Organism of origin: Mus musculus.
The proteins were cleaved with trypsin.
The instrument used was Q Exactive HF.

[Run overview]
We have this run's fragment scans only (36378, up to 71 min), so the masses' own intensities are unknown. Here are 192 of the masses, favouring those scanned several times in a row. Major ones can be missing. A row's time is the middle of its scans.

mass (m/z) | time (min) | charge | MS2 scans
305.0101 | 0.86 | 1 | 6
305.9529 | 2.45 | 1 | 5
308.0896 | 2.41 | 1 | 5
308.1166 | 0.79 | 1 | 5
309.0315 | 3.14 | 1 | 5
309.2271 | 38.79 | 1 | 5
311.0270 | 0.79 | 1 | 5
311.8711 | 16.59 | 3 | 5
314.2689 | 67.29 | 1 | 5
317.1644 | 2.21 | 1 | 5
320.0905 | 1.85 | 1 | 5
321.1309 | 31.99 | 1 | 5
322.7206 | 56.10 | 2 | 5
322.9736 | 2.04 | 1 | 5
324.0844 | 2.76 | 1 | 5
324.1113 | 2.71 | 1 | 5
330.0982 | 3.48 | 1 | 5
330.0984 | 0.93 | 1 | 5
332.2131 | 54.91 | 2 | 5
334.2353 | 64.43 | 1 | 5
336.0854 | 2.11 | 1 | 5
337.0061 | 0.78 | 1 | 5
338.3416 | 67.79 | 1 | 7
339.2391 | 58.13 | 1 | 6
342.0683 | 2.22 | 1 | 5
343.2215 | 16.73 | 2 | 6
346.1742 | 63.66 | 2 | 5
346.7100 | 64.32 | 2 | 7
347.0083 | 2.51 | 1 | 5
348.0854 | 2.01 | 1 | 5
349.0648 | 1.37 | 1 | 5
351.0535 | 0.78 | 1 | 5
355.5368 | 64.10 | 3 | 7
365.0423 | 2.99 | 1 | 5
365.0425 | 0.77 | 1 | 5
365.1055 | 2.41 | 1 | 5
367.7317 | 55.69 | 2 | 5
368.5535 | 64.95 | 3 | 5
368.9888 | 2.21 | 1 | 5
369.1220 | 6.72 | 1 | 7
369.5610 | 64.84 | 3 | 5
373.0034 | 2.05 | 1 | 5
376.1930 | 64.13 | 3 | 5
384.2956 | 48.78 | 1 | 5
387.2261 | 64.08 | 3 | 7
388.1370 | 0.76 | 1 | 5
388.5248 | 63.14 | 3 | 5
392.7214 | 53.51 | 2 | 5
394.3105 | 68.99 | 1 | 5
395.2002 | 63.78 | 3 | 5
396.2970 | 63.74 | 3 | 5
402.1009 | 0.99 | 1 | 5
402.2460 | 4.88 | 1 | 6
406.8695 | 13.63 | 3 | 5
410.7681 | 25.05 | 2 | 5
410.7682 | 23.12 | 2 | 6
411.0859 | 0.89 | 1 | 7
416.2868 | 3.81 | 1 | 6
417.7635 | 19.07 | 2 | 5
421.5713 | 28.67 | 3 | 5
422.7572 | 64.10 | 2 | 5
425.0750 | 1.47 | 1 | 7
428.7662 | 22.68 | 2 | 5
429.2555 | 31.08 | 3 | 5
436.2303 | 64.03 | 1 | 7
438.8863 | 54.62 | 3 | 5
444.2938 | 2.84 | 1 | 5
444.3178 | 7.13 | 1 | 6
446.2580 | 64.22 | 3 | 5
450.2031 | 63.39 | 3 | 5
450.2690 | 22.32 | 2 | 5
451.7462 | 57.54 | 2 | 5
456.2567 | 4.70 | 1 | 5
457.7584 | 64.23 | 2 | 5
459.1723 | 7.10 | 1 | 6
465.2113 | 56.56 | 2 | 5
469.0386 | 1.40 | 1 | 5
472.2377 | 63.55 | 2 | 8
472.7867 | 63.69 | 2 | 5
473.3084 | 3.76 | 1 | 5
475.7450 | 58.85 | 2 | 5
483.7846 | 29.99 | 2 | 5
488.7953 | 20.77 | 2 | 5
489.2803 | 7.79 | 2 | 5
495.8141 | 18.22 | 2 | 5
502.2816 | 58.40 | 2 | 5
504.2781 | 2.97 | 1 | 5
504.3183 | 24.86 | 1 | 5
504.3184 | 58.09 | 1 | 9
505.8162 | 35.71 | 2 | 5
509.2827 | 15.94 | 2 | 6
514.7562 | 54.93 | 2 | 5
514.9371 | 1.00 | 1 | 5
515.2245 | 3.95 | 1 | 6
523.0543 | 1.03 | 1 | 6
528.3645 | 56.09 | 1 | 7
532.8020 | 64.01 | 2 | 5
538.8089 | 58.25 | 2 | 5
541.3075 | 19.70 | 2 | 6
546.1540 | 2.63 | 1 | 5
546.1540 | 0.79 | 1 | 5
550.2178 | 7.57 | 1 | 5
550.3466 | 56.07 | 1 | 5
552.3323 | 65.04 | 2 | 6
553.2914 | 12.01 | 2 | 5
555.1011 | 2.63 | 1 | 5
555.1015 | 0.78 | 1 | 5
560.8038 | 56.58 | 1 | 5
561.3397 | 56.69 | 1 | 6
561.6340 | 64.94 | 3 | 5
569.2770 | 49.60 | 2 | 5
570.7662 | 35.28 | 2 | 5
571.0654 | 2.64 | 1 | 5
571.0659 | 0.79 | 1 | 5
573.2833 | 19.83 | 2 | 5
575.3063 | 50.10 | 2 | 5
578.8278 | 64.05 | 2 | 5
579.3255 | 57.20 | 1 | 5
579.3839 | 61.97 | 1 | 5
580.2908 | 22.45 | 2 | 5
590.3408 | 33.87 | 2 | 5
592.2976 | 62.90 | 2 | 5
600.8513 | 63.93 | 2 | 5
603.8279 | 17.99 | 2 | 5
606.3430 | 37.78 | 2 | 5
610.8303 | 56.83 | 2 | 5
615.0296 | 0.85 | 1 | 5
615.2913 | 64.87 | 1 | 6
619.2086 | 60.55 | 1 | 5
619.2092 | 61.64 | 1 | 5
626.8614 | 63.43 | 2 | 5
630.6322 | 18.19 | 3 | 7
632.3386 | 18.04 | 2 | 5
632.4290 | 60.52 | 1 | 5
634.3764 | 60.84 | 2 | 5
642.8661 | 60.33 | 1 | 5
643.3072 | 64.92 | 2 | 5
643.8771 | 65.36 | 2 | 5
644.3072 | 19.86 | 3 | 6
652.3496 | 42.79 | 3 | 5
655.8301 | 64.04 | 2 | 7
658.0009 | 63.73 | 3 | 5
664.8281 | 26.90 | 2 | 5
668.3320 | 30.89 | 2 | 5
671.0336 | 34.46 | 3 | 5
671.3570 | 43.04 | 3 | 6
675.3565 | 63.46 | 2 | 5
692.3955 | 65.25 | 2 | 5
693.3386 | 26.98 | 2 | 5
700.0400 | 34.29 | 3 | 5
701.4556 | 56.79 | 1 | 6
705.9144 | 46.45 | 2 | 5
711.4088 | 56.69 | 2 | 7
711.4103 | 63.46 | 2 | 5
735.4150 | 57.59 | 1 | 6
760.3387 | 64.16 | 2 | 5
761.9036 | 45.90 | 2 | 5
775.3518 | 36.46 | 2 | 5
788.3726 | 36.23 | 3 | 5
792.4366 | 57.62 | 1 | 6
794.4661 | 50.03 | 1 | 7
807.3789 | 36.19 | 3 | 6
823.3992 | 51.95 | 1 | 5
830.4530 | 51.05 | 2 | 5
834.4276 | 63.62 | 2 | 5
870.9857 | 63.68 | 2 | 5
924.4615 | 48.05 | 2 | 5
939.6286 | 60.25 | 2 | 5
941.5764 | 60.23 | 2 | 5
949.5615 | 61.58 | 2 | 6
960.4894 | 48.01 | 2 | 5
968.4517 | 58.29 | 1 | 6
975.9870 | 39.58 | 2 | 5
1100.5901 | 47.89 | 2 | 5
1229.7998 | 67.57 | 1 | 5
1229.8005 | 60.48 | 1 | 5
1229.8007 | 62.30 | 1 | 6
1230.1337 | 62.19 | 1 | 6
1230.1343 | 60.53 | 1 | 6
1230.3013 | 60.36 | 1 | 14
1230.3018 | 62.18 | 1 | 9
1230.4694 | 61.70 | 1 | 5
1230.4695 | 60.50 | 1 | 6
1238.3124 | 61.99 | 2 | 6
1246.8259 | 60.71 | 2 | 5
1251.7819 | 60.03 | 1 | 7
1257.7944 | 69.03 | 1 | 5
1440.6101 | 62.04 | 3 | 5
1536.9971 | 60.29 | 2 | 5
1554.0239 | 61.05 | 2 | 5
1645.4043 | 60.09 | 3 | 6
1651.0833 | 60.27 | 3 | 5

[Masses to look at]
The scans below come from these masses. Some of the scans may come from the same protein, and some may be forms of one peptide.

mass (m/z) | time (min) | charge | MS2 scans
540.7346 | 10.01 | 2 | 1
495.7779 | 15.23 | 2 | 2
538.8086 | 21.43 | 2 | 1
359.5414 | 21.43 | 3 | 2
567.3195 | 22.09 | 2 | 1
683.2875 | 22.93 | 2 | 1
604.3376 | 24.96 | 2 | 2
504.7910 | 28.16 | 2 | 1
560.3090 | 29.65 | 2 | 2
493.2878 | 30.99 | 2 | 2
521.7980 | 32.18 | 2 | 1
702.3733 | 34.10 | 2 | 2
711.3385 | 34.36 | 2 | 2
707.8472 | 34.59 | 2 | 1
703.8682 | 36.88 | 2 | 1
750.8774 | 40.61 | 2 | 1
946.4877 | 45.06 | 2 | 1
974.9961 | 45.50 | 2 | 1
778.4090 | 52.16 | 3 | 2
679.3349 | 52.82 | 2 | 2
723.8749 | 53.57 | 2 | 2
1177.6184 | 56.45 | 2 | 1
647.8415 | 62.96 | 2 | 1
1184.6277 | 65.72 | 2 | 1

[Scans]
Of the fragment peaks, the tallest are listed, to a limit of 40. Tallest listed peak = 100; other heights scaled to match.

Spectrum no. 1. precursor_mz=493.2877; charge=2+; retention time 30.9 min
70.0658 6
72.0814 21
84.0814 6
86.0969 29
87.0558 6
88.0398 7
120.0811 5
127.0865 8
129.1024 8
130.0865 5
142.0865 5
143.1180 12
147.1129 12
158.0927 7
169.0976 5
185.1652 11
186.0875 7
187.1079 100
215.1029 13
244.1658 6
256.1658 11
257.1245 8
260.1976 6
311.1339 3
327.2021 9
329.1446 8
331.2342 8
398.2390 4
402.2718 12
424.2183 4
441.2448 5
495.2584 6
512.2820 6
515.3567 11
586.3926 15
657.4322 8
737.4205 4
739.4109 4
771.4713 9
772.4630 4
Best candidate: DVNAAIAAIK
Match probability: 99%
Could also be: none in contention
Source protein: Tubulin alpha-4A chain (Tuba4a, P68368)
Ion assignments:
imm(V): 72.08
imm(K-NH3): 84.08
imm(L/I): 86.10
imm(N): 87.06
a1: 88.04
y1-H2O: 129.10
y1-NH3: 130.09
y1: 147.11
internal-NA-CO: 158.09
internal-NA: 186.09
a2: 187.11
b2: 215.10
internal-AAI: 256.17
internal-NAA: 257.12
y2: 260.20
b3-H2O: 311.13
internal-AAIA: 327.20
b3: 329.14
y3: 331.23
y4: 402.27
y5: 515.36
y6: 586.39
y7: 657.43
y8: 771.47

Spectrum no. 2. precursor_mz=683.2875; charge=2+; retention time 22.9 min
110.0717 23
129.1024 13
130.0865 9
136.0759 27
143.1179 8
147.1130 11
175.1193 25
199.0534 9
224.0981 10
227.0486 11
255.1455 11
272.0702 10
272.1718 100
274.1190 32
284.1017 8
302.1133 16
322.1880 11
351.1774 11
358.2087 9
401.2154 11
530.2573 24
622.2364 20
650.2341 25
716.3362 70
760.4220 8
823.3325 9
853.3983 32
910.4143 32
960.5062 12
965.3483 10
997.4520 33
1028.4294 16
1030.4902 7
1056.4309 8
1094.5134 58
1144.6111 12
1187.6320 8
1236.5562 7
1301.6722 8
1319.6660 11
Best candidate: C[+57.0215]Q[-17.0265]PSGHWEEPR
Match probability: 90%
Could also be: none in contention
Source protein: Aggrecan core protein (Acan, Q61282)
Ion assignments:
imm(H): 110.07
y1: 175.12
y2-NH3: 255.15
b2: 272.07
y2: 272.17
y3: 401.22
y4: 530.26
a6: 622.24
b6: 650.23
y5: 716.34
y6: 853.40
y7: 910.41
b8: 965.35
y8: 997.45
y9: 1094.51

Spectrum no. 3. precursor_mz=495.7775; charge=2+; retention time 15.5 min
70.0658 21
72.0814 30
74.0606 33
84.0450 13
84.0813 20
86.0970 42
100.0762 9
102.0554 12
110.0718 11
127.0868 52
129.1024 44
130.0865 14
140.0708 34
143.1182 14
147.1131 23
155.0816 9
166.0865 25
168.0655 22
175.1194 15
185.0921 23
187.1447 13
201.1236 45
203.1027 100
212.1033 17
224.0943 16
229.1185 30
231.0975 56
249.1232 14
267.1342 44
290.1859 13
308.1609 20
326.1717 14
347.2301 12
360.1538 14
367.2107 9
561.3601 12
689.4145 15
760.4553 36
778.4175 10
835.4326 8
Best candidate: TEAGATLTVK
Match probability: 99%
Could also be: none in contention
Source protein: Myosin-2 (Myh2, G3UW82)
Ion assignments:
imm(V): 72.08
a1: 74.06
imm(E-H2O): 84.05
imm(K-NH3): 84.08
imm(L/I): 86.10
imm(E): 102.06
y1-H2O: 129.10
y1-NH3: 130.09
y1: 147.11
a2: 203.10
b2: 231.10
y3: 347.23
y5: 561.36
y7: 689.41
y8: 760.46

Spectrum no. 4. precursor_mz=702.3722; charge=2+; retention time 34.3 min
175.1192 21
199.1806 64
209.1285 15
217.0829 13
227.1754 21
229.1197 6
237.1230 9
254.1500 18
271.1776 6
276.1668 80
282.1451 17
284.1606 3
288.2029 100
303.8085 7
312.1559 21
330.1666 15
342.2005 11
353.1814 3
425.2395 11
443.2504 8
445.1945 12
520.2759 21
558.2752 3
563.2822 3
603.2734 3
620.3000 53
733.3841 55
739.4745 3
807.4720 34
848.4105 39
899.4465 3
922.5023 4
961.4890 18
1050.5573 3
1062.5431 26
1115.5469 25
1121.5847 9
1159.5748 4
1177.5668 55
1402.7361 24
Best candidate: IIDTLDIGATDTR
Match probability: 99%
Could also be: none in contention
Source protein: Matrilin-3 (Matn3, O35701)
Ion assignments:
y1: 175.12
a2: 199.18
internal-DT: 217.08
b2: 227.18
internal-ID: 229.12
y2: 276.17
internal-IDT-H2O: 312.16
internal-IDT: 330.17
b3: 342.20
b4-H2O: 425.24
b4: 443.25
internal-DTLD: 445.19
y5: 563.28
y6-NH3: 603.27
y6: 620.30
y7: 733.38
y8: 848.41
y9: 961.49
y10: 1062.54
y11: 1177.57

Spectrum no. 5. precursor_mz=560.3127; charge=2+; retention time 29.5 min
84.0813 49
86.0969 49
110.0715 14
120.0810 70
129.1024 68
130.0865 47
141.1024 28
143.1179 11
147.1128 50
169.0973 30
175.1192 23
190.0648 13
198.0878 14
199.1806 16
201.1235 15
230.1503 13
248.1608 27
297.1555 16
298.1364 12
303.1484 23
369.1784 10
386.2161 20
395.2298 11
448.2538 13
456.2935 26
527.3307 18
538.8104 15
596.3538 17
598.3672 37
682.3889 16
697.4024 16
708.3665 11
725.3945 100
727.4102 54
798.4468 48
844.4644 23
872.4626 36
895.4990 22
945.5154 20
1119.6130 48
Best candidate: [+43.0058]-SVRPLEFTK
Match probability: 70%
Could also be: anything else (30%)
Source protein: Matrilin-3 (Matn3, O35701), if the peptide is right
Ion assignments:
imm(K-NH3): 84.08
imm(L/I): 86.10
imm(F): 120.08
y1-H2O: 129.10
y1-NH3: 130.09
y1: 147.11
y2-H2O: 230.15
y2: 248.16
b3: 386.22
y3: 395.23
b5: 596.35
a6: 697.40
b6-NH3: 708.37
b6: 725.39
a7: 844.46
b7: 872.46
precursor: 1119.61

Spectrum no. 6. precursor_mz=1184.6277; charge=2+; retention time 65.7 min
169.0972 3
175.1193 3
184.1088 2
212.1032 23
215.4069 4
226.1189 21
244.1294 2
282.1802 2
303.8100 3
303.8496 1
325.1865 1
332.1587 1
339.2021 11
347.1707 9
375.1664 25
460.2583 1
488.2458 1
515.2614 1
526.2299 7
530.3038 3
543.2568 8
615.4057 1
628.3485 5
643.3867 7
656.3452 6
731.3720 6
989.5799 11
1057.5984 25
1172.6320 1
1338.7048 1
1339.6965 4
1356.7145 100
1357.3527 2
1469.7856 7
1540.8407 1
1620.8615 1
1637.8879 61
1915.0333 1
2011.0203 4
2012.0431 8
Best candidate: [+57.0215]-VSLPNYPAIPSDATLEIQNLR
Match probability: 70%
Could also be: anything else (30%)
Source protein: Aggrecan core protein (Acan, Q61282), if the peptide is right
Ion assignments:
internal-PA: 169.10
y1: 175.12
internal-PN-CO: 184.11
internal-PN: 212.10
b2-H2O: 226.12
b2: 244.13
internal-PAI: 282.18
internal-LPN: 325.19
internal-YPA: 332.16
b3-H2O: 339.20
internal-PNY: 375.17
y4: 530.30
internal-PNYPA: 543.26
y5: 643.39
internal-PNYPAI: 656.35
b6: 731.37
y9: 1057.60
y10: 1172.63
y12-H2O: 1338.70
y12-NH3: 1339.70
y12: 1356.71
y13: 1469.79
y14: 1540.84
y15-NH3: 1620.86
y15: 1637.89
y18: 2012.04

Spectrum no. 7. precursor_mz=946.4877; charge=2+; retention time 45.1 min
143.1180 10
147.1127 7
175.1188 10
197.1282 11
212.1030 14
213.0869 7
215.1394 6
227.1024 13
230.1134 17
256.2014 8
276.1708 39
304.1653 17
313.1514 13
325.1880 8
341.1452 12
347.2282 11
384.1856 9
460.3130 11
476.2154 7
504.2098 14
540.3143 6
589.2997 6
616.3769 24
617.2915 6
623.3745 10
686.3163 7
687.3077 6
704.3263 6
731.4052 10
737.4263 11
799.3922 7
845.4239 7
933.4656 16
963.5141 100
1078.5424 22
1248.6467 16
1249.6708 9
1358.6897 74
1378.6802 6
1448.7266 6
Best candidate: ITQTAEGLDPENYLSIK
Match probability: 99%
Could also be: none in contention
Source protein: Nidogen-2 (Nid2, O88322)
Ion assignments:
y1: 147.11
b2-H2O: 197.13
b2: 215.14
b3-H2O: 325.19
internal-PEN: 341.15
y3: 347.23
y4: 460.31
internal-PENY: 504.21
internal-PENYL: 617.29
y5: 623.37
internal-PENYLS: 704.33
y6: 737.43
y8: 963.51
y9: 1078.54
y11: 1248.65
y13: 1448.73

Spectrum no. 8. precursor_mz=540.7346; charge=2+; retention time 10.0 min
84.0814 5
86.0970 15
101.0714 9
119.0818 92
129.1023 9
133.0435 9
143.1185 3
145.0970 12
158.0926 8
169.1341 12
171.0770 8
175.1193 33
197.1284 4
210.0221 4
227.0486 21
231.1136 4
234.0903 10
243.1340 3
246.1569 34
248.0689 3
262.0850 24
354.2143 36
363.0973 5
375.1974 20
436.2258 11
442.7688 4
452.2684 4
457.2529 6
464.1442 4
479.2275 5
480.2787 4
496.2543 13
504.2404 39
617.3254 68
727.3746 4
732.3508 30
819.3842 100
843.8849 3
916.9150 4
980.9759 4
Best candidate: TC[+57.0215]SDIEEAR
Match probability: 99%
Could also be: none in contention
Source protein: Matrilin-3 (Matn3, O35701)
Ion assignments:
imm(L/I): 86.10
imm(C(cam)): 133.04
y1-NH3: 158.09
y1: 175.12
a2: 234.09
internal-IE: 243.13
y2: 246.16
internal-C[+57.0215]S: 248.07
b2: 262.09
internal-C[+57.0215]SD: 363.10
y3: 375.20
b4: 464.14
y4: 504.24
y5: 617.33
y6: 732.35
y7: 819.38

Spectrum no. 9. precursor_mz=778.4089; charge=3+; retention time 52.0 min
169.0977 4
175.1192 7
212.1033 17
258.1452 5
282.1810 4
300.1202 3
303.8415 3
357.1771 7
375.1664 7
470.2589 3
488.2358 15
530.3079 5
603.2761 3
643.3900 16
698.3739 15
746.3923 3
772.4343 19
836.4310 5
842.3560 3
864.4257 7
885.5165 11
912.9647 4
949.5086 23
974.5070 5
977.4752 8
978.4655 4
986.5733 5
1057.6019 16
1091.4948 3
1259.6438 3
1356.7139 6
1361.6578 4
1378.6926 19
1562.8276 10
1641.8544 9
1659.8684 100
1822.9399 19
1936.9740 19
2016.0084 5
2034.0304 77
Best candidate: VSLPNYPAIPSDATLEIQNLR with a sodium ion in place of a proton (+21.982 Da) (unlocalised)
Match probability: 90%
Could also be: none in contention
Source protein: Aggrecan core protein (Acan, Q61282)
Ion assignments:
b2-H2O: 169.10
y1: 175.12
internal-PN: 212.10
b3-H2O: 282.18
internal-PNY: 375.17
y4: 530.31
internal-PAIPSD[+21.9819]: 603.28
y5: 643.39
y13²⁺: 746.39
y6: 772.43
y7: 885.52
y8: 986.57
y9: 1057.60
y12-NH3: 1361.66
y12: 1378.69
y14: 1562.83
y15-H2O: 1641.85
y15: 1659.87
y16: 1822.94
y17: 1936.97
y18-H2O: 2016.01
y18: 2034.03

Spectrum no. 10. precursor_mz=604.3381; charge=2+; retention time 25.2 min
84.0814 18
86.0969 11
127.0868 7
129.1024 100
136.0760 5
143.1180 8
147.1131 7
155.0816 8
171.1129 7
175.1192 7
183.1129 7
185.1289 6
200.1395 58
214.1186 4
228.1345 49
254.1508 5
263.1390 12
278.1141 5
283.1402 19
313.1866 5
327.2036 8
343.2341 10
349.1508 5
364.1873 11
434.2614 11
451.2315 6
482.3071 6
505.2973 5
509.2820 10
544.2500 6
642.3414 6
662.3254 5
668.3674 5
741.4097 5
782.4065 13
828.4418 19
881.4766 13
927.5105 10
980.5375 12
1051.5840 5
Best candidate: [+57.0215]-VAVVNYASTVK
Match probability: 85%
Could also be: anything else (15%)
Source protein: Matrilin-3 (Matn3, O35701)
Ion assignments:
imm(K-NH3): 84.08
a1: 129.10
imm(Y): 136.08
internal-AV-CO: 143.12
y1: 147.11
internal-AV: 171.11
a2: 200.14
internal-VN: 214.12
b2: 228.13
internal-NY: 278.11
internal-VVN: 313.19
b3: 327.20
internal-NYA: 349.15
y4: 434.26
y5: 505.30
y6: 668.37
y7: 782.41
y8: 881.48
y9: 980.54
y10: 1051.58

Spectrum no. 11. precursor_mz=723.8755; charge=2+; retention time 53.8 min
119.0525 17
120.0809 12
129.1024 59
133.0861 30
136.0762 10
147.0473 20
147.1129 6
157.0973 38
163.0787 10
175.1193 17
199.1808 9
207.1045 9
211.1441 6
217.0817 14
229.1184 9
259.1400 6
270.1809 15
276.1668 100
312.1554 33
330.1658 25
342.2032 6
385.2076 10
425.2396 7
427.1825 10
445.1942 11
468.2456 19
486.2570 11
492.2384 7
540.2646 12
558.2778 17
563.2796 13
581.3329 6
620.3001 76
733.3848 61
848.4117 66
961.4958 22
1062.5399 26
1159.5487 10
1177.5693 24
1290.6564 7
Against scan 4, this peptide measures about 43.01 Da heavier. Recurring here: that scan's y2, y5, y6, y7, y8, y9, y10 and y11. Shifted by that mass: that scan's b2 to 270.18, b3 to 385.21, b4 to 486.26.
Best candidate: [+43.0058]-IIDTLDIGATDTR
Match probability: 90%
Could also be: none in contention
Source protein: Matrilin-3 (Matn3, O35701)
Ion assignments:
a1: 129.10
b1: 157.10
y1: 175.12
internal-DT: 217.08
internal-ID: 229.12
y2-NH3: 259.14
b2: 270.18
y2: 276.17
internal-IDT-H2O: 312.16
internal-IDT: 330.17
internal-LDI: 342.20
b3: 385.21
internal-DTLD: 445.19
b4-H2O: 468.25
b4: 486.26
y4: 492.24
y5: 563.28
b5-H2O: 581.33
y6: 620.30
y7: 733.38
y8: 848.41
y9: 961.50
y10: 1062.54
y11: 1177.57
y12: 1290.66

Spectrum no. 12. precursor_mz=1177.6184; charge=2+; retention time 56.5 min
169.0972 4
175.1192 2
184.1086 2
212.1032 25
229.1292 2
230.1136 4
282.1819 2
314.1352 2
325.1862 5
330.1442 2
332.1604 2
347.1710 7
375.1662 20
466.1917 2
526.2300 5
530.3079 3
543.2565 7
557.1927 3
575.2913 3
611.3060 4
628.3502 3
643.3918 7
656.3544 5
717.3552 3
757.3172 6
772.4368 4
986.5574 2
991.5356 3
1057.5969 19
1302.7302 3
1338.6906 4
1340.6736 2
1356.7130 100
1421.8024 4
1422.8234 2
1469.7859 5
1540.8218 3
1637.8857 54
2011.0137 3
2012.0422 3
Relative to scan 9, the neutral mass is about 21.02 Da heavier. Recurring here: scan 9's y1, y4, y5, y6, y8 and y9.
Best candidate: [+43.0058]-VSLPNYPAIPSDATLEIQNLR
Match probability: 85%
Could also be: anything else (15%)
Source protein: Aggrecan core protein (Acan, Q61282)
Ion assignments:
internal-PA: 169.10
y1: 175.12
b2-H2O: 212.10
b2: 230.11
internal-PAI: 282.18
b3-H2O: 325.19
internal-YPA: 332.16
internal-PNY: 375.17
y4: 530.31
internal-PNYPA: 543.26
y5: 643.39
b6: 717.36
y6: 772.44
y8: 986.56
y9: 1057.60
y12-H2O: 1338.69
y12: 1356.71
y13: 1469.79
y14: 1540.82
y15: 1637.89
y18: 2012.04

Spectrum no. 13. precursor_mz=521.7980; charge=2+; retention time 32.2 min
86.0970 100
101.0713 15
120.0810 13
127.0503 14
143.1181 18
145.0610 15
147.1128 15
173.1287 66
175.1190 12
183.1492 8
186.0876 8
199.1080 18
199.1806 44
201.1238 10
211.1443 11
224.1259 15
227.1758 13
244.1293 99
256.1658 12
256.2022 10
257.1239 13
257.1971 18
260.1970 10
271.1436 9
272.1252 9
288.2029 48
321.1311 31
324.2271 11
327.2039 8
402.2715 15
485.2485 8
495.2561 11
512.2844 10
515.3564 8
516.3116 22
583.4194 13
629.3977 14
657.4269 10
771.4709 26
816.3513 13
Compared with scan 1, this peptide measures about 57.02 Da heavier. The peaks in common include scan 1's y1, y2, y4, y5, y7 and y8. Shifted by that mass: scan 1's b2 to 272.13.
Best candidate: [+57.0215]-DVNAAIAAIK
Match probability: 65%
Could also be: anything else (35%)
Source protein: Tubulin alpha-4A chain (Tuba4a, P68368), if the peptide is right
Ion assignments:
imm(L/I): 86.10
a1: 145.06
y1: 147.11
a2: 244.13
internal-AAI: 256.17
internal-NAA: 257.12
y2: 260.20
b2: 272.13
internal-AAIA: 327.20
y4: 402.27
y5: 515.36
y7: 657.43
y8: 771.47

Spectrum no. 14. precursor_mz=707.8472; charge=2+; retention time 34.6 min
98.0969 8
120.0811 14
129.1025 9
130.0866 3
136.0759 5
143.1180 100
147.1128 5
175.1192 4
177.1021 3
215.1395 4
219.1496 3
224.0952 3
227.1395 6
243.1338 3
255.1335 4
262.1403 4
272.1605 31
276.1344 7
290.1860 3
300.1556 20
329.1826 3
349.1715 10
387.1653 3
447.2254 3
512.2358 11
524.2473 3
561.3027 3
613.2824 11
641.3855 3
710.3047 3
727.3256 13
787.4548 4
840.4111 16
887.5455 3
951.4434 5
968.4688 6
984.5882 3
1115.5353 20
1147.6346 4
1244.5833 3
Best candidate: [+57.0215]-IEFQLNTYSDK
Match probability: 85%
Could also be: anything else (15%)
Source protein: Matrilin-3 (Matn3, O35701)
Ion assignments:
imm(F): 120.08
y1-H2O: 129.10
y1-NH3: 130.09
imm(Y): 136.08
a1: 143.12
y1: 147.11
y2: 262.14
a2: 272.16
internal-FQ: 276.13
b2: 300.16
internal-LNT: 329.18
y3: 349.17
b3: 447.23
y4: 512.24
y5: 613.28
y6-NH3: 710.30
y6: 727.33
y7: 840.41
y8-NH3: 951.44
y8: 968.47
y9: 1115.54
y10: 1244.58

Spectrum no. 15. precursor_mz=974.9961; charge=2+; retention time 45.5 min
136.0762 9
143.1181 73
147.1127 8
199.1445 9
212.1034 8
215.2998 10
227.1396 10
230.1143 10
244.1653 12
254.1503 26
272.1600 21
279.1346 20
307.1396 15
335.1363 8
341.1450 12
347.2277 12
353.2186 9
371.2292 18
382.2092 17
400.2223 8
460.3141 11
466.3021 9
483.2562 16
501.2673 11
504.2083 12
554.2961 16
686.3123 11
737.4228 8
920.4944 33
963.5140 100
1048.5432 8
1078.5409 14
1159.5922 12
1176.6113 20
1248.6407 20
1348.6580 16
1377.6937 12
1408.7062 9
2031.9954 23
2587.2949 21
Compared with scan 7, this peptide measures about 57.02 Da heavier. The peaks in common include that scan's y1, y3, y4, y6, y8, y9 and y11. Shifted by that mass: scan 7's b2 to 272.16.
Best candidate: [+57.0215]-ITQTAEGLDPENYLSIK
Match probability: 70%
Could also be: anything else (30%)
Source protein: Nidogen-2 (Nid2, O88322), if the peptide is right
Ion assignments:
imm(Y): 136.08
a1: 143.12
y1: 147.11
internal-TQ-H2O: 212.10
internal-TQ: 230.11
a2: 244.17
b2-H2O: 254.15
b2: 272.16
internal-PEN: 341.15
y3: 347.23
b3-H2O: 382.21
b3: 400.22
y4: 460.31
b4-H2O: 483.26
b4: 501.27
internal-PENY: 504.21
b5-H2O: 554.30
y6: 737.42
y8: 963.51
y9: 1078.54
y11: 1248.64
y12: 1377.69

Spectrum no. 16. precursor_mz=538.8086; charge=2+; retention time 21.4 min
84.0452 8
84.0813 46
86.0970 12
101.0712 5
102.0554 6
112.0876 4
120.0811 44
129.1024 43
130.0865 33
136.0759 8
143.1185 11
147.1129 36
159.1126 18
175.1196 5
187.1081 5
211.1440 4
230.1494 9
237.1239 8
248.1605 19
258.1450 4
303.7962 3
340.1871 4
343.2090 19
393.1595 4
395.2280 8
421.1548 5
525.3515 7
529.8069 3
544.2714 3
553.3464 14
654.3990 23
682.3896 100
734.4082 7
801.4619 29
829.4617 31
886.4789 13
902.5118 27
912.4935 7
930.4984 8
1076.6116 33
Best candidate: SVRPLEFTK
Match probability: 99%
Could also be: none in contention
Source protein: Matrilin-3 (Matn3, O35701)
Ion assignments:
imm(E-H2O): 84.05
imm(K-NH3): 84.08
imm(L/I): 86.10
imm(E): 102.06
imm(R-NH3): 112.09
imm(F): 120.08
y1-H2O: 129.10
y1-NH3: 130.09
y1: 147.11
a2: 159.11
b2: 187.11
internal-PL: 211.14
y2-H2O: 230.15
y2: 248.16
internal-PLE: 340.19
b3: 343.21
y3: 395.23
a5: 525.35
precursor-H2O²⁺: 529.81
b5: 553.35
b6: 682.39
y6: 734.41
a7: 801.46
b7: 829.46
a8: 902.51
b8-H2O: 912.49
b8: 930.50
precursor: 1076.61

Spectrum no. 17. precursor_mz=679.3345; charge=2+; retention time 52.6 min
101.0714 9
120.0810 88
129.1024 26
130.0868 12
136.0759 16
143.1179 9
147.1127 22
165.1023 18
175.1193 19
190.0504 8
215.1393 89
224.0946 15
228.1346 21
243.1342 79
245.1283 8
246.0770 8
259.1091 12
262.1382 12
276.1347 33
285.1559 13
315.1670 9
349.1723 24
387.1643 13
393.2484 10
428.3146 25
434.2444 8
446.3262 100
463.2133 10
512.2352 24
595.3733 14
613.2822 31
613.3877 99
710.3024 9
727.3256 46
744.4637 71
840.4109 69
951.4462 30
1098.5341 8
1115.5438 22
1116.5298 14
Compared with scan 14, this peptide measures about 57.03 Da lighter. Shared peaks include that scan's y1, y2, y3, y4, y5, y6, y7 and y9. Moved by the same mass: that scan's b2 to 243.13.
Best candidate: IEFQLNTYSDK
Match probability: 99%
Could also be: none in contention
Source protein: Matrilin-3 (Matn3, O35701)
Ion assignments:
imm(Q): 101.07
imm(F): 120.08
y1-H2O: 129.10
y1-NH3: 130.09
imm(Y): 136.08
y1: 147.11
a2: 215.14
internal-LN: 228.13
b2: 243.13
y2: 262.14
internal-FQ: 276.13
y3: 349.17
y4: 512.24
y5: 613.28
y6-NH3: 710.30
y6: 727.33
y7: 840.41
y8-NH3: 951.45
y9: 1115.54

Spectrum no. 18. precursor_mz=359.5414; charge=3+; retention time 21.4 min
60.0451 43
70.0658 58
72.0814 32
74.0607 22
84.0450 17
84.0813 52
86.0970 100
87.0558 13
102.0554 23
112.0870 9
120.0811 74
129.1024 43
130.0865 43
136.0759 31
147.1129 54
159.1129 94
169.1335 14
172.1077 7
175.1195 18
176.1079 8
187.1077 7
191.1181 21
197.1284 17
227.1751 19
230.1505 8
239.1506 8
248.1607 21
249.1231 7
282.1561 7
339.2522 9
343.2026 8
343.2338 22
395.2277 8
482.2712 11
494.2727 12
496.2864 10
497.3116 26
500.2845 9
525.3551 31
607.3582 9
The same neutral mass as scan 16, in a different charge state and at about the same time. The peaks in common include scan 16's b2, y1, y2 and y3.
Best candidate: SVRPLEFTK
Match probability: 98%
Could also be: none in contention
Source protein: Matrilin-3 (Matn3, O35701)
Ion assignments:
a1: 60.05
imm(P): 70.07
imm(V): 72.08
y1²⁺: 74.06
imm(E-H2O): 84.05
imm(K-NH3): 84.08
imm(L/I): 86.10
imm(E): 102.06
imm(R-NH3): 112.09
imm(F): 120.08
y1-H2O: 129.10
y1-NH3: 130.09
y1: 147.11
a2: 159.11
b3²⁺: 172.11
b2: 187.11
y2-H2O: 230.15
y2: 248.16
internal-FT: 249.12
y3: 395.23
internal-RPLE: 496.29

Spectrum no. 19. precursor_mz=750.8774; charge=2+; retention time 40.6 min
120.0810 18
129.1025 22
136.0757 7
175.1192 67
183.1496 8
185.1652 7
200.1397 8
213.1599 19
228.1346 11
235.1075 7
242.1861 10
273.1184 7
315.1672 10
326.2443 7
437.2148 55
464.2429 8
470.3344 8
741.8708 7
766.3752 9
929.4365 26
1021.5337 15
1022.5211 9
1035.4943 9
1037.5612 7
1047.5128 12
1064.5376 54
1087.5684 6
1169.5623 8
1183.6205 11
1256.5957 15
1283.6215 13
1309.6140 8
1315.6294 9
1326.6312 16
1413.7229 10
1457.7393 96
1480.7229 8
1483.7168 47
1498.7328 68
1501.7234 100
Best candidate: [+43.0058]-AISTRYTLDFDR
Match probability: 85%
Could also be: anything else (15%)
Source protein: Aggrecan core protein (Acan, Q61282)
Ion assignments:
imm(F): 120.08
imm(Y): 136.08
y1: 175.12
a2: 200.14
b2: 228.13
y2-NH3: 273.12
b3: 315.17
y3: 437.21
precursor-H2O²⁺: 741.87
y6: 766.38
y7: 929.44
b9-NH3: 1047.51
b9: 1064.54
y9-NH3: 1169.56
y10-NH3: 1256.60
b11-NH3: 1309.61
b11: 1326.63

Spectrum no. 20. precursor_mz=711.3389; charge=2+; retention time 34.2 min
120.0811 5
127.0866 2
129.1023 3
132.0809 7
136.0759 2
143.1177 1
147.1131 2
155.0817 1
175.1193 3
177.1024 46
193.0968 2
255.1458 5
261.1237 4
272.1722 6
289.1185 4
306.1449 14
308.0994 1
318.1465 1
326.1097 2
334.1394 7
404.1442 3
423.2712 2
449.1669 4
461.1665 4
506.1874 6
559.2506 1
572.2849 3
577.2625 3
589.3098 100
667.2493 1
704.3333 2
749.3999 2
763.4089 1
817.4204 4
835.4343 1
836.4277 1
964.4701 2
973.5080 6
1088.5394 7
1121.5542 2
Best candidate: [+57.0215]-FEDGVLDPGYPR
Match probability: 75%
Could also be: anything else (25%)
Source protein: Vitronectin (Vtn, P29788), if the peptide is right
Ion assignments:
imm(F): 120.08
internal-PG-CO: 127.09
imm(Y): 136.08
internal-PG: 155.08
y1: 175.12
a1: 177.10
y2-NH3: 255.15
internal-YP: 261.12
y2: 272.17
a2: 306.14
internal-PGY: 318.15
b2: 334.14
b3: 449.17
b4: 506.19
y5-NH3: 572.28
y5: 589.31
y6: 704.33
y7: 817.42
y9: 973.51
y10: 1088.54

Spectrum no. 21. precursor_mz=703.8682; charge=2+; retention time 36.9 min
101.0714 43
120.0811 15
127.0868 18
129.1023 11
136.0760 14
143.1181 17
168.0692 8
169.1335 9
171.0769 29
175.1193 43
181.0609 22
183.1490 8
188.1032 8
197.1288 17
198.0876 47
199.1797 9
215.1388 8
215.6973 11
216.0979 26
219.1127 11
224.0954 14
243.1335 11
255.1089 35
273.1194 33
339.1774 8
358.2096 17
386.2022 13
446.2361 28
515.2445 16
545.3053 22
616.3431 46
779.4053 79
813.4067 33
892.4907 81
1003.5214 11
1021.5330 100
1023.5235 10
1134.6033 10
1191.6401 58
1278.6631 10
Best candidate: [+57.0215]-ASGIELYAVGVDR
Match probability: 85%
Could also be: anything else (15%)
Source protein: Matrilin-3 (Matn3, O35701)
Ion assignments:
a1: 101.07
imm(Y): 136.08
y1: 175.12
a2: 188.10
b2-H2O: 198.09
internal-IE-CO: 215.14
b2: 216.10
internal-IE: 243.13
b3-H2O: 255.11
b3: 273.12
a4: 358.21
b4: 386.20
y4: 446.24
b5: 515.24
y5: 545.31
y6: 616.34
y7: 779.41
y8: 892.49
y9-H2O: 1003.52
y9: 1021.53
y11: 1191.64
y12: 1278.66

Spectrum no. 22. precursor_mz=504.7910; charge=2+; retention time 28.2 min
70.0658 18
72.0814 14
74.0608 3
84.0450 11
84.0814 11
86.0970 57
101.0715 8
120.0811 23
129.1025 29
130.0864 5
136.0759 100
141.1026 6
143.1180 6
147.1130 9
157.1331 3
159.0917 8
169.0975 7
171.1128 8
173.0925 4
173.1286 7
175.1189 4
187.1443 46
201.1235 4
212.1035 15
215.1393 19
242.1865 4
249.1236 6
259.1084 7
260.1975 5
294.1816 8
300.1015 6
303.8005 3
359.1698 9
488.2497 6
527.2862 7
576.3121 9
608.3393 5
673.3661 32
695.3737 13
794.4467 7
Best candidate: TLVSAGGYLK
Match probability: 99%
Could also be: none in contention
Source protein: Apoptotic protease-activating factor 1 (Apaf1, O88879)
Ion assignments:
imm(V): 72.08
a1: 74.06
imm(K-NH3): 84.08
imm(L/I): 86.10
y1-H2O: 129.10
y1-NH3: 130.09
imm(Y): 136.08
y1: 147.11
a2: 187.14
b2: 215.14
y2-H2O: 242.19
y2: 260.20
y6: 608.34
y7: 695.37
y8: 794.45

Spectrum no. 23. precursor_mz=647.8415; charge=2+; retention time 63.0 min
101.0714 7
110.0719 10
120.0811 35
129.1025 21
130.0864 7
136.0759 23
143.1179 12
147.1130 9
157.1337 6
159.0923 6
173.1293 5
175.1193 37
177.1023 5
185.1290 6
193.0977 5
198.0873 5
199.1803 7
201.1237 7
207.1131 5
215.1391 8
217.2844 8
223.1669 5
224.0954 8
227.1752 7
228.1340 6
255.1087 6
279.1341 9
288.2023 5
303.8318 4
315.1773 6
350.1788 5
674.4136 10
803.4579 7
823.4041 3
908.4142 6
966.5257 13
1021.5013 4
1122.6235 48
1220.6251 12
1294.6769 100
Best candidate: [+57.0215]-DRYEISSLVR
Match probability: 50%
Could also be: D[+57.0215]RYEISSLVR (20%); anything else (30%)
Source protein: Aggrecan core protein (Acan, Q61282), if the peptide is right
Ion assignments (top candidate):
imm(Y): 136.08
y1: 175.12
y6: 674.41
y7: 803.46
b7: 908.41
y8: 966.53
b8: 1021.50
y9: 1122.62
precursor: 1294.68

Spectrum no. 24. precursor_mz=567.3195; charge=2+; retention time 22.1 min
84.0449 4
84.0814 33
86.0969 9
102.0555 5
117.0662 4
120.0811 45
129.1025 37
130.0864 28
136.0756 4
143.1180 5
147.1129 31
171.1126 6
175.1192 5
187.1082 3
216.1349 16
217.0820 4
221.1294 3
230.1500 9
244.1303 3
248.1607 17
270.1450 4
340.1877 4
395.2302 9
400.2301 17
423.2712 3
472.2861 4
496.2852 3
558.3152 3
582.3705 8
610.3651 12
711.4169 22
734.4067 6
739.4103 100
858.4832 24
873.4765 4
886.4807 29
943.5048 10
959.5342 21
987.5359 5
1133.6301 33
Compared with scan 16, this peptide measures about 57.02 Da heavier. Recurring here: scan 16's y1, y2, y3 and y6. Shifted by that mass: scan 16's b2 to 244.13, b3 to 400.23, b5 to 610.37, b6 to 739.41, b7 to 886.48.
Best candidate: [+57.0215]-SVRPLEFTK
Match probability: 70%
Could also be: anything else (30%)
Source protein: Matrilin-3 (Matn3, O35701), if the peptide is right
Ion assignments:
imm(E-H2O): 84.04
imm(K-NH3): 84.08
imm(L/I): 86.10
imm(E): 102.06
a1: 117.07
imm(F): 120.08
y1-H2O: 129.10
y1-NH3: 130.09
y1: 147.11
a2: 216.13
y2-H2O: 230.15
b2: 244.13
y2: 248.16
internal-PLE: 340.19
y3: 395.23
b3: 400.23
internal-RPLE: 496.29
precursor-H2O²⁺: 558.32
a5: 582.37
b5: 610.37
a6: 711.42
y6: 734.41
b6: 739.41
a7: 858.48
y7-NH3: 873.48
b7: 886.48
a8: 959.53
b8: 987.54
precursor: 1133.63

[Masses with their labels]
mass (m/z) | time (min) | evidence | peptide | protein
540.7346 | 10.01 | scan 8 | TC[+57.0215]SDIEEAR | Matn3
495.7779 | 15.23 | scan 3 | TEAGATLTVK | Myh2
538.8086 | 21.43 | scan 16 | SVRPLEFTK | Matn3
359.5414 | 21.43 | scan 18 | SVRPLEFTK | Matn3
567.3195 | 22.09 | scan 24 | [+57.0215]-SVRPLEFTK (uncertain) | Matn3, if the peptide is right
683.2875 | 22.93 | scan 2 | C[+57.0215]Q[-17.0265]PSGHWEEPR | Acan
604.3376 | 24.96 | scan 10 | [+57.0215]-VAVVNYASTVK | Matn3
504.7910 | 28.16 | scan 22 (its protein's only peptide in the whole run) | TLVSAGGYLK | Apaf1 (rests on one peptide)
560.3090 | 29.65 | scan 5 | [+43.0058]-SVRPLEFTK (uncertain) | Matn3, if the peptide is right
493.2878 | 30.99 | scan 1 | DVNAAIAAIK | Tuba4a
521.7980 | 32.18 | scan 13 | [+57.0215]-DVNAAIAAIK (uncertain) | Tuba4a, if the peptide is right
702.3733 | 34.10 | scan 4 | IIDTLDIGATDTR | Matn3
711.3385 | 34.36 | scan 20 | [+57.0215]-FEDGVLDPGYPR (uncertain) | Vtn, if the peptide is right
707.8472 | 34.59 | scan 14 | [+57.0215]-IEFQLNTYSDK | Matn3
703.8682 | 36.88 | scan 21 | [+57.0215]-ASGIELYAVGVDR | Matn3
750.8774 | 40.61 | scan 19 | [+43.0058]-AISTRYTLDFDR | Acan
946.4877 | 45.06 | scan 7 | ITQTAEGLDPENYLSIK | Nid2
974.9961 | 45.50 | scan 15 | [+57.0215]-ITQTAEGLDPENYLSIK (uncertain) | Nid2, if the peptide is right
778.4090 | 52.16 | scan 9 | VSLPNYPAIPSDATLEIQNLR + a sodium ion in place of a proton (+21.982 Da) (site open) | Acan
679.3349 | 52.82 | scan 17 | IEFQLNTYSDK | Matn3
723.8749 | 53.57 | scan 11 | [+43.0058]-IIDTLDIGATDTR | Matn3
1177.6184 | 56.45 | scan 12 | [+43.0058]-VSLPNYPAIPSDATLEIQNLR | Acan
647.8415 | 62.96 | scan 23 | [+57.0215]-DRYEISSLVR (uncertain) | Acan, if the peptide is right
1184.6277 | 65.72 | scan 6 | [+57.0215]-VSLPNYPAIPSDATLEIQNLR (uncertain) | Acan, if the peptide is right

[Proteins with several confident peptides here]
- Scans 2, 9, 12 and 19: 3 peptides of Aggrecan core protein (Acan, Q61282). These scans cover residues 104-124, 159-170 and 2092-2102 of its 2132 residues. Scans 6 and 23 may belong here too.
- Scans 4, 8, 10, 11, 14, 16, 17, 18 and 21: 6 peptides of Matrilin-3 (Matn3, O35701). These scans cover residues 88-96, 104-138, 207-219 and 424-432 of its 481 residues. Scans 5 and 24 may belong here too.